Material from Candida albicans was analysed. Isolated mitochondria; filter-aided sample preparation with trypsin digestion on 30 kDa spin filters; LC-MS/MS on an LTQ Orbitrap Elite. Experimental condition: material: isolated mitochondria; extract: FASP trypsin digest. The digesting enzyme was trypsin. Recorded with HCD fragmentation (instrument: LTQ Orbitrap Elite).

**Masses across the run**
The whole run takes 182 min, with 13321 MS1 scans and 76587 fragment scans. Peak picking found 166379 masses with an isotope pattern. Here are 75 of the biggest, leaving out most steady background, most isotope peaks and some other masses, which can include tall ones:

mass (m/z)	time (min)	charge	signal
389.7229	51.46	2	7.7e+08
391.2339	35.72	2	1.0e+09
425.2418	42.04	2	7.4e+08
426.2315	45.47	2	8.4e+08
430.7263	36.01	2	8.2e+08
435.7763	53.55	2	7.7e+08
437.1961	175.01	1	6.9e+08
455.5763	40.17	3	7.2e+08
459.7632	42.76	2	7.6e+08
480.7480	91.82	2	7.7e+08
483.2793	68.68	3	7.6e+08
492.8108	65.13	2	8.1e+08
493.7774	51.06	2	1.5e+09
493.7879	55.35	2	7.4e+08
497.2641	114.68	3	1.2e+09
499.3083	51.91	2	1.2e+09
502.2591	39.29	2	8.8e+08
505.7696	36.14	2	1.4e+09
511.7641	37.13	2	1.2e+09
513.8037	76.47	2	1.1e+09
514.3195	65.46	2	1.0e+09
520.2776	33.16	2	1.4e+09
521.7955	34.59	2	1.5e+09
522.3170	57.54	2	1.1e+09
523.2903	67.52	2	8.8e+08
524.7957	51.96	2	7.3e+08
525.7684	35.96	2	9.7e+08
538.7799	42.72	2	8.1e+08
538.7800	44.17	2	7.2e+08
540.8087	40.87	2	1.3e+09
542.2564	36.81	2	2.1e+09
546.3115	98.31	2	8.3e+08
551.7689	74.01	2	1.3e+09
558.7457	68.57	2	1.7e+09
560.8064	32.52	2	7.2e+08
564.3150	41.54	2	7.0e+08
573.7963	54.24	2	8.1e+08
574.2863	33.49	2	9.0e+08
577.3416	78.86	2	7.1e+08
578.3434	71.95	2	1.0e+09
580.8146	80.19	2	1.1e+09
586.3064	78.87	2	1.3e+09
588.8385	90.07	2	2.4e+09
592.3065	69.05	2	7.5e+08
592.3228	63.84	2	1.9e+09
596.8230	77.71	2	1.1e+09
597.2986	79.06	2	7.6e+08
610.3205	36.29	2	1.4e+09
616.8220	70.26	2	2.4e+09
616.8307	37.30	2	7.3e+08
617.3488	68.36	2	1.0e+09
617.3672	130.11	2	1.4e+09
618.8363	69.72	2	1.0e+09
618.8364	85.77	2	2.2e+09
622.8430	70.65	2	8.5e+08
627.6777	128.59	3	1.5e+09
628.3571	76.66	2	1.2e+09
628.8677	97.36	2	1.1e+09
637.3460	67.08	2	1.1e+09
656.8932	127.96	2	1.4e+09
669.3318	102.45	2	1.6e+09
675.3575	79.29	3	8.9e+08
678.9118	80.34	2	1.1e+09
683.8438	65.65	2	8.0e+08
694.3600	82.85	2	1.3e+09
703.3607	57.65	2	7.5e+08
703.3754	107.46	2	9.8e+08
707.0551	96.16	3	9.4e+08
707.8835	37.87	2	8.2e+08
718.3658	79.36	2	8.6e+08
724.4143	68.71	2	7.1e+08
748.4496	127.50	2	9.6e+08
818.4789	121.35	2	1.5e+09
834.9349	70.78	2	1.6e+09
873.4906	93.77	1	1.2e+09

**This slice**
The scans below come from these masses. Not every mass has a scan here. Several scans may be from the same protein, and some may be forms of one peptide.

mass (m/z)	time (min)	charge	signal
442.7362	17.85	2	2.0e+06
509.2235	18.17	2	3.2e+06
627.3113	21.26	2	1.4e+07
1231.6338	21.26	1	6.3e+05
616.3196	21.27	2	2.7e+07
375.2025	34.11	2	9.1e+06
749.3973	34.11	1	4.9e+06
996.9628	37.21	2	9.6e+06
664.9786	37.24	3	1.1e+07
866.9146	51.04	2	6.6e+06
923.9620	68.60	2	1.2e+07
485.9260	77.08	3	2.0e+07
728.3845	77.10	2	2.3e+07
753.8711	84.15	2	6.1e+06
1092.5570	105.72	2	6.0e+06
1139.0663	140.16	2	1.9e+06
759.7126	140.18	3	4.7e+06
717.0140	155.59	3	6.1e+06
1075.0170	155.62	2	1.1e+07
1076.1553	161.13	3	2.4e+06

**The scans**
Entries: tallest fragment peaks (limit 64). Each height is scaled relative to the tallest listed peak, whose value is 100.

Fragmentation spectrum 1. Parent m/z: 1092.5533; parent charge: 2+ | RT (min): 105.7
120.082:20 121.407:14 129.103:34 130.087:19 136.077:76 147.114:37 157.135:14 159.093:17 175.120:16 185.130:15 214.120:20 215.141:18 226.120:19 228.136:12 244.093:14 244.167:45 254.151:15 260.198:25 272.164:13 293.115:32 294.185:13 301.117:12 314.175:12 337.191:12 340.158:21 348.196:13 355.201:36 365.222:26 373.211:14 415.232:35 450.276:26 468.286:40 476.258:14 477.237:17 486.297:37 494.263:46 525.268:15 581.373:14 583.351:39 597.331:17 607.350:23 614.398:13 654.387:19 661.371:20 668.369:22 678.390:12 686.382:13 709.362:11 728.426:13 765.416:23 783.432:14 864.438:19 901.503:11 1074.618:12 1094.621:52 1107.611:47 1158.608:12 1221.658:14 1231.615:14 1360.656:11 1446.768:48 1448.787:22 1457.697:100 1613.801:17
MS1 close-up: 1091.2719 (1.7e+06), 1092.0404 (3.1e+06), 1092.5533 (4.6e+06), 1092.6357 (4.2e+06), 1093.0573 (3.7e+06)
Assigned peaks: y(1) +K = 147.114, y(2) +P = 244.167, y(3) +E = 373.211, y(4) +L = 486.297, y(5) +P = 583.351, y(6) +A = 654.387, y(7) +E = 783.432, y(10) +PQV = 1107.611, y(11) +N = 1221.658, y(13) +PQ = 1446.768, b(2) +AL = 185.130, b(3) +Y = 348.196, b(4) +E = 477.237, y(1)-H2O = 129.103, y(1)-NH3 = 130.087, y(3)-H2O = 355.201, y(4)-H2O = 468.286, y(7)-H2O = 765.416, a(2) = 157.135, internal PQVEA = 525.268, imm. F = 120.082, imm. Y = 136.077
Sequence: ALYEFNPQNPQVEAPLEPK (almost certain, 99%)

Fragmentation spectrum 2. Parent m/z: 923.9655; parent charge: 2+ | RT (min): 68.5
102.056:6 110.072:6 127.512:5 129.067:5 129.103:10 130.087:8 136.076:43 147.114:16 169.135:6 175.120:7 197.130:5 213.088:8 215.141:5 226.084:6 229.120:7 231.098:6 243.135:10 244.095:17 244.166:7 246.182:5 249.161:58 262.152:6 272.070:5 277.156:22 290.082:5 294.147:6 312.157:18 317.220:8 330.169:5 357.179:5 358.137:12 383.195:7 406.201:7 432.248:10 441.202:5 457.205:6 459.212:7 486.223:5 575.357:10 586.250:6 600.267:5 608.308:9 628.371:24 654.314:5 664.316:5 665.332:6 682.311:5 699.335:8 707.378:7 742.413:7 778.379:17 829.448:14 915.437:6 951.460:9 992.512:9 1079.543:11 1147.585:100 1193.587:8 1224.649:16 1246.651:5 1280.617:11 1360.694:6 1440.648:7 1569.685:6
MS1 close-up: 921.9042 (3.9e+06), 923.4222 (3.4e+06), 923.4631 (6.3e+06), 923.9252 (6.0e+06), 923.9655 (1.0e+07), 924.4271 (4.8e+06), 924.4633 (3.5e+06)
Assigned peaks: none
Sequence: no reliable match
Several fragments fit a peptide of similar m/z: YIEC(cam)SNSYSNPVDAVK, 2+, precursor 923.42. Ions: y(1) = 147.114, y(2) = 246.182, b(2) = 277.156, y(3) = 317.220, y(4) = 432.248, y(6) = 628.371, y(7) = 742.413, y(10) = 1079.543, y(11) = 1193.587, y(12) = 1280.617, y(13) = 1440.648, y(14) = 1569.685

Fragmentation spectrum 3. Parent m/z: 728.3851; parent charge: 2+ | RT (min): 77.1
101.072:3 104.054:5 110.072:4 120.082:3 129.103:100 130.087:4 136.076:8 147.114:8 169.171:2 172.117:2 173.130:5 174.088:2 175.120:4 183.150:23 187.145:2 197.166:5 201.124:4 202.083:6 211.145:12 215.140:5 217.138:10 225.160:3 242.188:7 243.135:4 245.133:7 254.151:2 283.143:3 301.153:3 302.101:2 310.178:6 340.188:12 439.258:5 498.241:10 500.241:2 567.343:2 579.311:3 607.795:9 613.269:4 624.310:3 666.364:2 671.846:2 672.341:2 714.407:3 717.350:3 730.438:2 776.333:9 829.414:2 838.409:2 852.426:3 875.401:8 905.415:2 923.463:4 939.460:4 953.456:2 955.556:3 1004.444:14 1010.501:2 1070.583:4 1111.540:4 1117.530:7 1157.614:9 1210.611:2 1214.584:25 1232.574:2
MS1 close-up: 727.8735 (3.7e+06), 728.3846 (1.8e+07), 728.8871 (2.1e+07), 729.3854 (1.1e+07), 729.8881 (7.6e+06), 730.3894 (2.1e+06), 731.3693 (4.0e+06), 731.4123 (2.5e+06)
Assigned peaks: y(1) +K = 147.114, y(2) +Y = 310.178, y(4) +GM = 498.241, y(5) +D = 613.269, y(6) +Y = 776.333, y(7) +V = 875.401, y(8) +E = 1004.444, y(9) +L = 1117.530, y(10) +P = 1214.584, y(10)^2 = 607.795, y(11)^2 +K = 671.846, b(2) +LK = 242.188, y(1)-H2O = 129.103, y(1)-NH3 = 130.087, b(2)-NH3 = 225.160, internal PLE = 340.188, internal PLEV = 439.258, internal PLEVYD = 717.350, imm. M = 104.054, imm. Y = 136.076
Sequence: LKPLEVYDGMYK (almost certain, 99%)

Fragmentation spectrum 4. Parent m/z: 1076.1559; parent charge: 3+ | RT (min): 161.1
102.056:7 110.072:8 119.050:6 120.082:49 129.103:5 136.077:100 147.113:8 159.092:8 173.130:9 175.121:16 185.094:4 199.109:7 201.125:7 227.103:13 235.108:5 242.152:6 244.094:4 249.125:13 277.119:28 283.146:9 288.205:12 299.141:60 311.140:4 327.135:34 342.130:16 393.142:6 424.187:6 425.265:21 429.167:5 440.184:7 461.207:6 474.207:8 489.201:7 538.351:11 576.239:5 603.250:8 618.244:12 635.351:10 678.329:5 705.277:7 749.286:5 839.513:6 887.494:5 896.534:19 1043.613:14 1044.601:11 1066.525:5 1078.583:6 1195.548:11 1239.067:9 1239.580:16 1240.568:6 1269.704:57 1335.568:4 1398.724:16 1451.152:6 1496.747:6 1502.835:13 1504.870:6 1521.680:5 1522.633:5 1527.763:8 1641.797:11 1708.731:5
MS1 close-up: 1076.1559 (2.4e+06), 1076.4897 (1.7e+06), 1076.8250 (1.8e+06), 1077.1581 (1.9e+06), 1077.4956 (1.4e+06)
Assigned peaks: y(1) +R = 175.121, y(2) +L = 288.205, y(3) +H = 425.265, y(4) +I = 538.351, y(7) +STI = 839.513, y(8) +G = 896.534, y(9) +F = 1043.613, y(11) +PE = 1269.704, y(11)^2 = 635.351, y(12) +E = 1398.724, y(13) +E = 1527.763, y(14) +N = 1641.797, y(20)^2 = 1195.548, y(21)^2 +S = 1239.067, b(2) +YY = 327.135, b(3) +F = 474.207, b(4) +E = 603.250, a(2) = 299.141, internal SP = 185.094, internal PE-CO = 199.109, internal PE = 227.103, internal FS = 235.108, internal NE = 244.094, internal FE-CO = 249.125, internal FE = 277.119, internal YF-CO = 283.146, internal YF = 311.140, internal PED = 342.130, internal FEF = 424.187, internal YFE = 440.184, internal EFSP = 461.207, internal PEDF = 489.201, internal PEDFE = 618.244, internal PEDFEM = 749.286, imm. E = 102.056, imm. H = 110.072, imm. F = 120.082, imm. Y = 136.077
Sequence: YYFEFSPEDFEMNEEPEFGSTIIHLR (almost certain, 99%)

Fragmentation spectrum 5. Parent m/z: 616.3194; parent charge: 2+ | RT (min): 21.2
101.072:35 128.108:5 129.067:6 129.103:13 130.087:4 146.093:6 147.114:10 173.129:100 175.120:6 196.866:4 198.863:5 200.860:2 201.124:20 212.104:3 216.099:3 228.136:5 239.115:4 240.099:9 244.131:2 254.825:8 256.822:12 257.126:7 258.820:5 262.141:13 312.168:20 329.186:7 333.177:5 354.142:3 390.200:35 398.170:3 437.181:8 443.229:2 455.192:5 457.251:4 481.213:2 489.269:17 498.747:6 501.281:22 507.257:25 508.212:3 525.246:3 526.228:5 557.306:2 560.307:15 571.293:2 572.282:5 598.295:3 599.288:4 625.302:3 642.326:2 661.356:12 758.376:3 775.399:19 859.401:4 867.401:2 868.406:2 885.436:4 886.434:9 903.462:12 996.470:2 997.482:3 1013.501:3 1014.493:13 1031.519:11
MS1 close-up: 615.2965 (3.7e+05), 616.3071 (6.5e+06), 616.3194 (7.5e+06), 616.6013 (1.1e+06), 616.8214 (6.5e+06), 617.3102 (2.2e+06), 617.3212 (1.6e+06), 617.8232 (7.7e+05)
Assigned peaks: y(1) +K = 147.114, y(2) +D = 262.141, y(3) +A = 333.177, y(4) +G = 390.200, y(5) +V = 489.269, y(6) +A = 560.307, y(7) +T = 661.356, y(8) +N = 775.399, y(9) +Q = 903.462, y(10) +Q = 1031.519, b(2) +TV = 201.124, b(3) +Q = 329.186, y(1)-H2O = 129.103, y(1)-NH3 = 130.087, y(2)-H2O = 244.131, y(8)-NH3 = 758.376, y(9)-NH3 = 886.434, y(9)-H2O^2 = 443.229, y(10)-H2O = 1013.501, y(10)-NH3 = 1014.493, y(10)-H2O^2 = 507.257, a(2) = 173.129, internal GA = 129.067, internal NT = 216.099, internal VQ = 228.136, internal QQ = 257.126, imm. Q = 101.072
Sequence: TVQQNTAVGADK (almost certain, 99%)

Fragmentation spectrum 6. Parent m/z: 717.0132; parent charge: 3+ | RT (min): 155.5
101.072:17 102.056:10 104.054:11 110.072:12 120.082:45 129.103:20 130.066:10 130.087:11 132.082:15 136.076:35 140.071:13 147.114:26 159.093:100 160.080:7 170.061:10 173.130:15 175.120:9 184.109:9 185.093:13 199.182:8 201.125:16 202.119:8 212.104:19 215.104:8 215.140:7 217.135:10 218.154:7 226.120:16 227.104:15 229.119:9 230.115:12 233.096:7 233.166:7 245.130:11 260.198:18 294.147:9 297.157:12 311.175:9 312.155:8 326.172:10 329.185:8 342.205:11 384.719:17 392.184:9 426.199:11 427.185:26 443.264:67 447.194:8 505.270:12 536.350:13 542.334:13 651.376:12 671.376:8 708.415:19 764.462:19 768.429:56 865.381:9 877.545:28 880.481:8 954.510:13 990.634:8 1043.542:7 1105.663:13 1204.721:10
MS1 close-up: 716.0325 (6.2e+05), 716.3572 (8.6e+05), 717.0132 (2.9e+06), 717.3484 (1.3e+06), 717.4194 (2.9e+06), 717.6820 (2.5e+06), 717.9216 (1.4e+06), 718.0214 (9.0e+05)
Assigned peaks: y(1) +K = 147.114, y(2) +A = 218.154, y(4) +PQ = 443.264, y(5) +V = 542.334, y(6) +E = 671.376, y(7) +P = 768.429, y(7)^2 = 384.719, y(8) +W = 954.510, b(2) +MT = 233.096, b(4) +VD = 447.194, y(1)-H2O = 129.103, y(1)-NH3 = 130.087, y(2)-NH3 = 201.125, y(3)-NH3 = 329.185, internal VD = 215.104, internal PF-CO = 217.135, internal PQ = 226.120, internal EP = 227.104, internal EV = 229.119, internal PF = 245.130, internal PQA = 297.157, internal PEV = 326.172, imm. Q = 101.072, imm. E = 102.056, imm. M = 104.054, imm. F = 120.082, imm. W = 159.093
Sequence: MTVDMMEPFIWPEVPQAK (almost certain, 99%)
Probable second peptide in the scan: QTVDILIDYIIK, 2+, precursor 717.42. Ions: b(2) = 230.115, y(2) = 260.198, y(4) = 536.350, y(5) = 651.376, y(6) = 764.462, y(7) = 877.545, y(8) = 990.634, y(9) = 1105.663, y(10) = 1204.721

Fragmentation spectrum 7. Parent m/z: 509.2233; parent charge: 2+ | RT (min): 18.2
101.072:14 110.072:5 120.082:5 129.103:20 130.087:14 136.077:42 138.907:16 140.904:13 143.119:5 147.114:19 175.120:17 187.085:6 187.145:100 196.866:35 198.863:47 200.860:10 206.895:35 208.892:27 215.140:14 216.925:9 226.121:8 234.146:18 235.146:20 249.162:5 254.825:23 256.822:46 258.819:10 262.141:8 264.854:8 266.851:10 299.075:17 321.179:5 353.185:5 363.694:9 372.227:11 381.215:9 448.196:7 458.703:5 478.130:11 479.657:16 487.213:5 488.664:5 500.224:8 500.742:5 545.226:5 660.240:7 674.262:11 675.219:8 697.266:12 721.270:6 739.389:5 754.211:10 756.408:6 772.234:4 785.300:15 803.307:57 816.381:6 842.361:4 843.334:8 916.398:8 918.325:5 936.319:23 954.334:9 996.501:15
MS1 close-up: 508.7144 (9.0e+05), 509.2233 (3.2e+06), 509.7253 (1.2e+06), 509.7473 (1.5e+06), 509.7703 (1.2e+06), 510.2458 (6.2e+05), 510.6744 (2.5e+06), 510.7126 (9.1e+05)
Assigned peaks: y(1) +K = 147.114, y(2) +S = 234.146, y(8) = 916.398, y(8)^2 = 458.703, y(1)-H2O = 129.103, y(1)-NH3 = 130.087, imm. Y = 136.077
Sequence: TSNM(ox)NGYSK (less likely, 25%)

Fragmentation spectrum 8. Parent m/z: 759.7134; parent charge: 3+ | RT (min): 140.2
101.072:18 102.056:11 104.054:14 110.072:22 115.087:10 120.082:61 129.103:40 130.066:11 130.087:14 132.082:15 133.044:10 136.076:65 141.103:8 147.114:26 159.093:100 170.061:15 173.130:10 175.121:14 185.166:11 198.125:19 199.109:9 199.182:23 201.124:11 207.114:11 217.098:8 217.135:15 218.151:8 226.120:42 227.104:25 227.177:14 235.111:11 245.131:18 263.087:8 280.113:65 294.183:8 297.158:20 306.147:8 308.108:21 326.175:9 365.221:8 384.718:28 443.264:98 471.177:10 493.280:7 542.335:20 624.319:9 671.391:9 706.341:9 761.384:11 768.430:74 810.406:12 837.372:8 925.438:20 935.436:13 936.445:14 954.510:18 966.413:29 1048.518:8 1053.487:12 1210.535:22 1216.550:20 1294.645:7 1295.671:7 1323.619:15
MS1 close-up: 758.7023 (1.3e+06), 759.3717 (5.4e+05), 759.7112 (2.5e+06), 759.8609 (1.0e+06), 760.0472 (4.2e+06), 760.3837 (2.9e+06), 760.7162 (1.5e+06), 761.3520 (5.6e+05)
Compared with scan 6, this peptide measures about 128.10 Da heavier. Recurring here: that scan's y(1), y(2), y(4), y(5), y(7), y(7)^2 and y(8).
Assigned peaks: y(1) +K = 147.114, y(2) +A = 218.151, y(4) +PQ = 443.264, y(5) +V = 542.335, y(7) +PE = 768.430, y(7)^2 = 384.718, y(8) +W = 954.510, b(7) = 837.372, b(8) +E = 966.413, b(10) +PF = 1210.535, b(11) +I = 1323.619, y(1)-H2O = 129.103, y(1)-NH3 = 130.087, y(2)-NH3 = 201.124, internal PQ-CO = 198.125, internal EP-CO = 199.109, internal PF-CO = 217.135, internal PQ = 226.120, internal EP = 227.104, internal PF = 245.131, internal PQA = 297.158, internal PEV = 326.175, imm. Q = 101.072, imm. E = 102.056, imm. M = 104.054, imm. F = 120.082, imm. W = 159.093
Sequence: KMTVDMMEPFIWPEVPQAK (almost certain, 99%)

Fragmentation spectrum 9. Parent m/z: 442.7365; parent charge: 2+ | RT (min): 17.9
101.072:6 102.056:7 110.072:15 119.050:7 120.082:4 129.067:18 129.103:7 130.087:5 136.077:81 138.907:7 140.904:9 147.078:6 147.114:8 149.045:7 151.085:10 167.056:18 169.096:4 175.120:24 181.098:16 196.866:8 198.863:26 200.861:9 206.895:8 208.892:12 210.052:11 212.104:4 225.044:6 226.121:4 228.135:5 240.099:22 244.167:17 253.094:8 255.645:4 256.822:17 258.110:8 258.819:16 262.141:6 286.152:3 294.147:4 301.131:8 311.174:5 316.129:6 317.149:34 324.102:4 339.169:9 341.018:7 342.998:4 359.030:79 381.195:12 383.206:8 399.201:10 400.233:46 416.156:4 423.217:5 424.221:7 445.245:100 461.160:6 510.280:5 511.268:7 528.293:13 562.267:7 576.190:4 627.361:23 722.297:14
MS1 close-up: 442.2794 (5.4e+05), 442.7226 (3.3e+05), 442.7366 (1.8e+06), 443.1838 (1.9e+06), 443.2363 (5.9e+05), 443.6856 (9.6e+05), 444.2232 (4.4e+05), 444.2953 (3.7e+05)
Assigned peaks: y(1) +R = 175.120, y(3) +PQ = 400.233, y(4) +Q = 528.293, y(5) +V = 627.361, b(2) +EQ = 258.110, y(2)-NH3 = 286.152, y(3)-NH3 = 383.206, y(4)-H2O = 510.280, y(4)-NH3 = 511.268, b(2)-H2O = 240.099, b(3)-H2O = 339.169, a(1) = 102.056, imm. Q = 101.072
Sequence: EQVQPQR (almost certain, 99%)

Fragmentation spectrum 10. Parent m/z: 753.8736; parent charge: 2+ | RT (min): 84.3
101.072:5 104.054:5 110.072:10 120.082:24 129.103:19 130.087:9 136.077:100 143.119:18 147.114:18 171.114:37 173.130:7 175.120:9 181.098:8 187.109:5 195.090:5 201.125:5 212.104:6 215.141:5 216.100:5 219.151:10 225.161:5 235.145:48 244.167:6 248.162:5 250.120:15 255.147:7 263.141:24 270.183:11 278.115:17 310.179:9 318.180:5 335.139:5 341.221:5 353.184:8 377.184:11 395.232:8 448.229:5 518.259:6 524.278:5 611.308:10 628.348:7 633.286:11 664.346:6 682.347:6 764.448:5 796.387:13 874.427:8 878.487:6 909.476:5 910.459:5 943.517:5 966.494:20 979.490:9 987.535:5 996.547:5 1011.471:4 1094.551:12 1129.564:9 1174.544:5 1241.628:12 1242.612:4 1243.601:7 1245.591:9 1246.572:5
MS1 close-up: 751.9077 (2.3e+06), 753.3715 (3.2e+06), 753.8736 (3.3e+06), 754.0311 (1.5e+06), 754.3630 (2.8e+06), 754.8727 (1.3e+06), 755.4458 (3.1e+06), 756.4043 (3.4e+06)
Assigned peaks: y(1) +K = 147.114, y(2) +T = 248.162, y(3) +F = 395.232, y(4) +E = 524.278, y(5) +S = 611.308, y(6) +A = 682.347, y(7) +N = 796.387, y(8) +I = 909.476, y(9) +G = 966.494, y(10) +Y = 1129.564, y(11) +N = 1243.601, b(2) +VY = 263.141, b(3) +N = 377.184, y(1)-H2O = 129.103, y(1)-NH3 = 130.087, a(2) = 235.145, internal GI-CO = 143.119, internal GI = 171.114, internal YN-CO = 250.120, internal YN = 278.115, internal NYG = 335.139, imm. F = 120.082, imm. Y = 136.077
Sequence: VYNYGINASEFTK isolated at M+1 (almost certain, 99%)

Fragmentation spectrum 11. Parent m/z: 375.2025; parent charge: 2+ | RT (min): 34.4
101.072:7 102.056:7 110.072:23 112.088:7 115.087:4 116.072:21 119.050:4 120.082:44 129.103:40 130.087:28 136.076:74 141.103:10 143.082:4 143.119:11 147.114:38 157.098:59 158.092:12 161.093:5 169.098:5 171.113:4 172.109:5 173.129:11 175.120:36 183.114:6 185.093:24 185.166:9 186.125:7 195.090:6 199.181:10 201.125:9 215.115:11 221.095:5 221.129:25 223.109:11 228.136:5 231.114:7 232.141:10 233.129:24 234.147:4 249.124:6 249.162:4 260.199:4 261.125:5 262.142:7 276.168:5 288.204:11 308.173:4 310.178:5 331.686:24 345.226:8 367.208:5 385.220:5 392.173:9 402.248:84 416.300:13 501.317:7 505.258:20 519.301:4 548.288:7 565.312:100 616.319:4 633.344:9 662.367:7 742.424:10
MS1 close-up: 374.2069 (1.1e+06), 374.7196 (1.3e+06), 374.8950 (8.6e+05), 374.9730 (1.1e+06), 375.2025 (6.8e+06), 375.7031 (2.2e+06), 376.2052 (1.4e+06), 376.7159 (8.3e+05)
Assigned peaks: y(1) +R = 175.120, y(2) +G = 232.141, y(3) +L = 345.226, y(4) +G = 402.248, y(5) +Y = 565.312, y(6) +P = 662.367, y(6)^2 = 331.686, b(2) +SP = 185.093, y(1)-NH3 = 158.092, y(2)-NH3 = 215.115, y(4)-NH3 = 385.220, y(5)-NH3 = 548.288, a(2) = 157.098, internal GL-CO = 143.119, internal GL = 171.113, internal YG = 221.095, internal GLG = 228.136, internal PY-CO = 233.129, internal PY = 261.125, imm. R-NH3 = 112.088, imm. Y = 136.076
Sequence: SPYGLGR (almost certain, 99%)

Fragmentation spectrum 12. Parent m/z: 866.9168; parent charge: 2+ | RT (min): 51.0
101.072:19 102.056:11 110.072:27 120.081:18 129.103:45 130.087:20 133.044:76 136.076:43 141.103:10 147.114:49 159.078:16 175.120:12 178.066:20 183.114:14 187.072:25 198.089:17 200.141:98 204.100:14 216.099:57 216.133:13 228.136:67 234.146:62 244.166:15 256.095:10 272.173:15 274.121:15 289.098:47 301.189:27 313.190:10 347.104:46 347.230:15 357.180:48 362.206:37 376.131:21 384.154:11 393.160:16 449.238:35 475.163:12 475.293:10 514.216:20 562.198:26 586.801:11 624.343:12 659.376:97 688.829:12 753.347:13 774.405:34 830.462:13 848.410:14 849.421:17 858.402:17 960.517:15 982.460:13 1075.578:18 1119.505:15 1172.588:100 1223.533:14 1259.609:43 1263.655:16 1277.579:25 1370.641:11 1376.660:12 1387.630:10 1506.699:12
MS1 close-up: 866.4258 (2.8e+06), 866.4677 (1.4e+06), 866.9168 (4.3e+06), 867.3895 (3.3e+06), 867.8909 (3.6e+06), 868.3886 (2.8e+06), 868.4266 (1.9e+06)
Assigned peaks: y(1) +K = 147.114, y(2) +S = 234.146, y(3) +L = 347.230, y(5) +NY = 624.343, y(8) +END = 982.460, y(9) +H = 1119.505, y(11) +GT = 1277.579, y(12) +V = 1376.660, y(12)^2 = 688.829, y(13)^2 +E = 753.347, b(2) +NI = 228.136, b(3) +E = 357.180, b(11) = 1223.533, y(1)-H2O = 129.103, y(1)-NH3 = 130.087, y(2)-H2O = 216.133, a(2) = 200.141, p-NH3^2 = 858.402, imm. E = 102.056, imm. H = 110.072, imm. Y = 136.076
Sequence: NIEVGTHENDNYLSK (almost certain, 99%)
Probable second peptide in the scan: DAC(cam)QSPDSVDPISSQK, 2+, precursor 867.39. Ions: b(2) = 187.072, b(3) = 347.104, y(3) = 362.206, y(4) = 449.238, b(4) = 475.163, b(5) = 562.198, y(6) = 659.376, y(7) = 774.405, y(11) = 1172.588

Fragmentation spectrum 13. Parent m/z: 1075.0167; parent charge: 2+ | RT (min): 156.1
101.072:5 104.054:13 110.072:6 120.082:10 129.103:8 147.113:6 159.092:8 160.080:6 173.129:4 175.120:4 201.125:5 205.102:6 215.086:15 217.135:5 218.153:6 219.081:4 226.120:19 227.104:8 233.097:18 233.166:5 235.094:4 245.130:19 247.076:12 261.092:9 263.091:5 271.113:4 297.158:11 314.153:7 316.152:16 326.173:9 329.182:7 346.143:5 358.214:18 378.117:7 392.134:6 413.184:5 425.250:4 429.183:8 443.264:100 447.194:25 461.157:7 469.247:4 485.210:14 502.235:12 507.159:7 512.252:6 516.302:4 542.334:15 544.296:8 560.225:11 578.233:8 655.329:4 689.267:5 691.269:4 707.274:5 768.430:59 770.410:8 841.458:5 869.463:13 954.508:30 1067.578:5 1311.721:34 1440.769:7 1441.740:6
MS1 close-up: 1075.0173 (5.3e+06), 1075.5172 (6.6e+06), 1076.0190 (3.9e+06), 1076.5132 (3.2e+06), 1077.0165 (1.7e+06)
The same neutral mass as scan 6, in a different charge state. The peaks in common include that scan's b(2), b(4), y(1), y(2), y(4), y(5), y(7) and y(8).
Assigned peaks: y(1) +K = 147.113, y(2) +A = 218.153, y(4) +PQ = 443.264, y(5) +V = 542.334, y(7) +PE = 768.430, y(8) +W = 954.508, y(11) +PFI = 1311.721, y(12) +E = 1440.769, b(2) +MT = 233.097, b(4) +VD = 447.194, b(5) +M = 578.233, y(1)-H2O = 129.103, y(2)-NH3 = 201.125, y(3)-NH3 = 329.182, y(4)-H2O = 425.250, b(2)-H2O = 215.086, b(3)-H2O = 314.153, b(4)-H2O = 429.183, b(5)-H2O = 560.225, b(6)-H2O = 691.269, a(2) = 205.102, internal PF-CO = 217.135, internal DM-CO = 219.081, internal PQ = 226.120, internal EP = 227.104, internal MM-CO = 235.094, internal PF = 245.130, internal DM = 247.076, internal ME = 261.092, internal MM = 263.091, internal PQA = 297.158, internal TVD = 316.152, internal PEV = 326.173, internal VDM = 346.143, internal PFI = 358.214, internal DMM = 378.117, internal MME = 392.134, internal WPE = 413.184, internal DMME = 507.159, internal WPEV = 512.252, internal PFIW = 544.296, imm. Q = 101.072, imm. M = 104.054, imm. F = 120.082, imm. W = 159.092
Sequence: MTVDMMEPFIWPEVPQAK (almost certain, 99%)

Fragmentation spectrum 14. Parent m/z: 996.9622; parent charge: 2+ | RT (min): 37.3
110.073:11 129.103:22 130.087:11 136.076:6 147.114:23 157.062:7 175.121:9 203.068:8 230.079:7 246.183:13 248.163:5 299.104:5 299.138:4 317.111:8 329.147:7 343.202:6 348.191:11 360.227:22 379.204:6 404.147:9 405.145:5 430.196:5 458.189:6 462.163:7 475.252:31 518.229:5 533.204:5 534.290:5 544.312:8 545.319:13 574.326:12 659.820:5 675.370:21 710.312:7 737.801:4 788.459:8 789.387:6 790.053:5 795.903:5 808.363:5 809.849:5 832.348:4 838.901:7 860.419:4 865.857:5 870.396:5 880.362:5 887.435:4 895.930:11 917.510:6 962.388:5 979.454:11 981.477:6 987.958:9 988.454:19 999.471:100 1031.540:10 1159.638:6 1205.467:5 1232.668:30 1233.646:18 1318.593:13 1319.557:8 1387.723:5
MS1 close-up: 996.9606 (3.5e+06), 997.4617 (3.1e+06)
Assigned peaks: y(1) +K = 147.114, y(2) +V = 246.183, y(3) +N = 360.227, y(4) +D = 475.252, y(5) +V = 574.326, y(6) +T = 675.370, y(7) +L = 788.459, y(8) +E = 917.510, y(9) +N = 1031.540, y(10) +K = 1159.638, y(12) +NN = 1387.723, y(15)^2 +SSD = 838.901, y(16)^2 +N = 895.930, b(2) +SD = 203.068, b(3) +N = 317.111, b(4) +S = 404.147, b(9) = 962.388, b(11) +NE = 1205.467, b(13)^2 +LT = 710.312, y(1)-H2O = 129.103, y(1)-NH3 = 130.087, y(3)-NH3 = 343.202, y(16)-NH3^2 = 887.435, b(3)-H2O = 299.104, b(15)-H2O^2 = 808.363, b(16)-NH3^2 = 865.857, p-H2O^2 = 987.958, p-NH3^2 = 988.454, internal DN = 230.079, internal VDN = 329.147, internal TVDN = 430.196
Sequence: SDNSSDNNKNELTVDNVK (almost certain, 99%)

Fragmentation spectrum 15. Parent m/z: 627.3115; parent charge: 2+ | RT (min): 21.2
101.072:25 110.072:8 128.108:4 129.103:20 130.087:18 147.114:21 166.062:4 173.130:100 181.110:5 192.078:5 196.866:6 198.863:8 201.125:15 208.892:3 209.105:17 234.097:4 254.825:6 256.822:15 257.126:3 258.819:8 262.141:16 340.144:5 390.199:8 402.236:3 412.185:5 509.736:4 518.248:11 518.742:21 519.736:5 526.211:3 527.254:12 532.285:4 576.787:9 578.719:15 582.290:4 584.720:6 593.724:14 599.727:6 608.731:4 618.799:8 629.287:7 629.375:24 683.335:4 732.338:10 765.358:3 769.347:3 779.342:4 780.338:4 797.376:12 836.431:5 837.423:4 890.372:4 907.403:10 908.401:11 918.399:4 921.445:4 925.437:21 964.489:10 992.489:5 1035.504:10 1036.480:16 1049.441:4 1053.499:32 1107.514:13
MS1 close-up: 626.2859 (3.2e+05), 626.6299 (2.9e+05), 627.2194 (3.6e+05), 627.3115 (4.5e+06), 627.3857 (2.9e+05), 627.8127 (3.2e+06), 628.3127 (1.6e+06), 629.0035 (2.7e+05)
Assigned peaks: none
Sequence: no confident match

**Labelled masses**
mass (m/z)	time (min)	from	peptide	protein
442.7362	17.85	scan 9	EQVQPQR	MRP20
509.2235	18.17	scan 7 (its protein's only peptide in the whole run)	TSNM(ox)NGYSK (only a guess)	MMM1, if the peptide is right (rests on one peptide)
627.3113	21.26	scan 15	unassigned	-
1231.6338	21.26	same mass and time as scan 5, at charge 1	TVQQNTAVGADK	MRP20
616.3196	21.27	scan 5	TVQQNTAVGADK	MRP20
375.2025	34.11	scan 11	SPYGLGR	MRP20
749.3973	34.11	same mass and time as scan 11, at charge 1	SPYGLGR	MRP20
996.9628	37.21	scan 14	SDNSSDNNKNELTVDNVK	Uncharacterized protein (A0A1D8PM63)
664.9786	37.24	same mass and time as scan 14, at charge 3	SDNSSDNNKNELTVDNVK	Uncharacterized protein (A0A1D8PM63)
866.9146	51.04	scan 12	NIEVGTHENDNYLSK	Uncharacterized protein (A0A1D8PM63)
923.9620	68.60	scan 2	unassigned	-
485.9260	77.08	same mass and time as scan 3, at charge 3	LKPLEVYDGMYK	MRP20
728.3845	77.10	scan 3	LKPLEVYDGMYK	MRP20
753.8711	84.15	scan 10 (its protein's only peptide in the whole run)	VYNYGINASEFTK isolated at M+1	PEX13 (rests on one peptide)
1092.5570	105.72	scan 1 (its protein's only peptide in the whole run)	ALYEFNPQNPQVEAPLEPK	PEX13 (rests on one peptide)
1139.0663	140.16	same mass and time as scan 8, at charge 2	KMTVDMMEPFIWPEVPQAK	MRP20
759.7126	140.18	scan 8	KMTVDMMEPFIWPEVPQAK	MRP20
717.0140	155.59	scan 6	MTVDMMEPFIWPEVPQAK	MRP20
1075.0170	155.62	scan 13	MTVDMMEPFIWPEVPQAK	MRP20
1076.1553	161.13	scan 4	YYFEFSPEDFEMNEEPEFGSTIIHLR	Uncharacterized protein (A0A1D8PM63)

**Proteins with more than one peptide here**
- Scans 1 and 10: 2 peptides of Peroxisomal membrane protein PEX13 (PEX13, A0A1D8PTW0). These scans cover residues 238-250 and 318-336 of its 371 residues.
- Scans 3, 5, 6, 8, 9, 11 and 13: 6 peptides of Large ribosomal subunit protein uL23m (MRP20, A0A1D8PCJ1). These scans cover residues 181-187, 195-213 and 227-257 of its 293 residues.
- Scans 4, 12 and 14: 3 peptides of Uncharacterized protein (CAALFM_C404760CA, A0A1D8PM63). These scans cover residues 154-179, 203-220 and 226-240 of its 255 residues.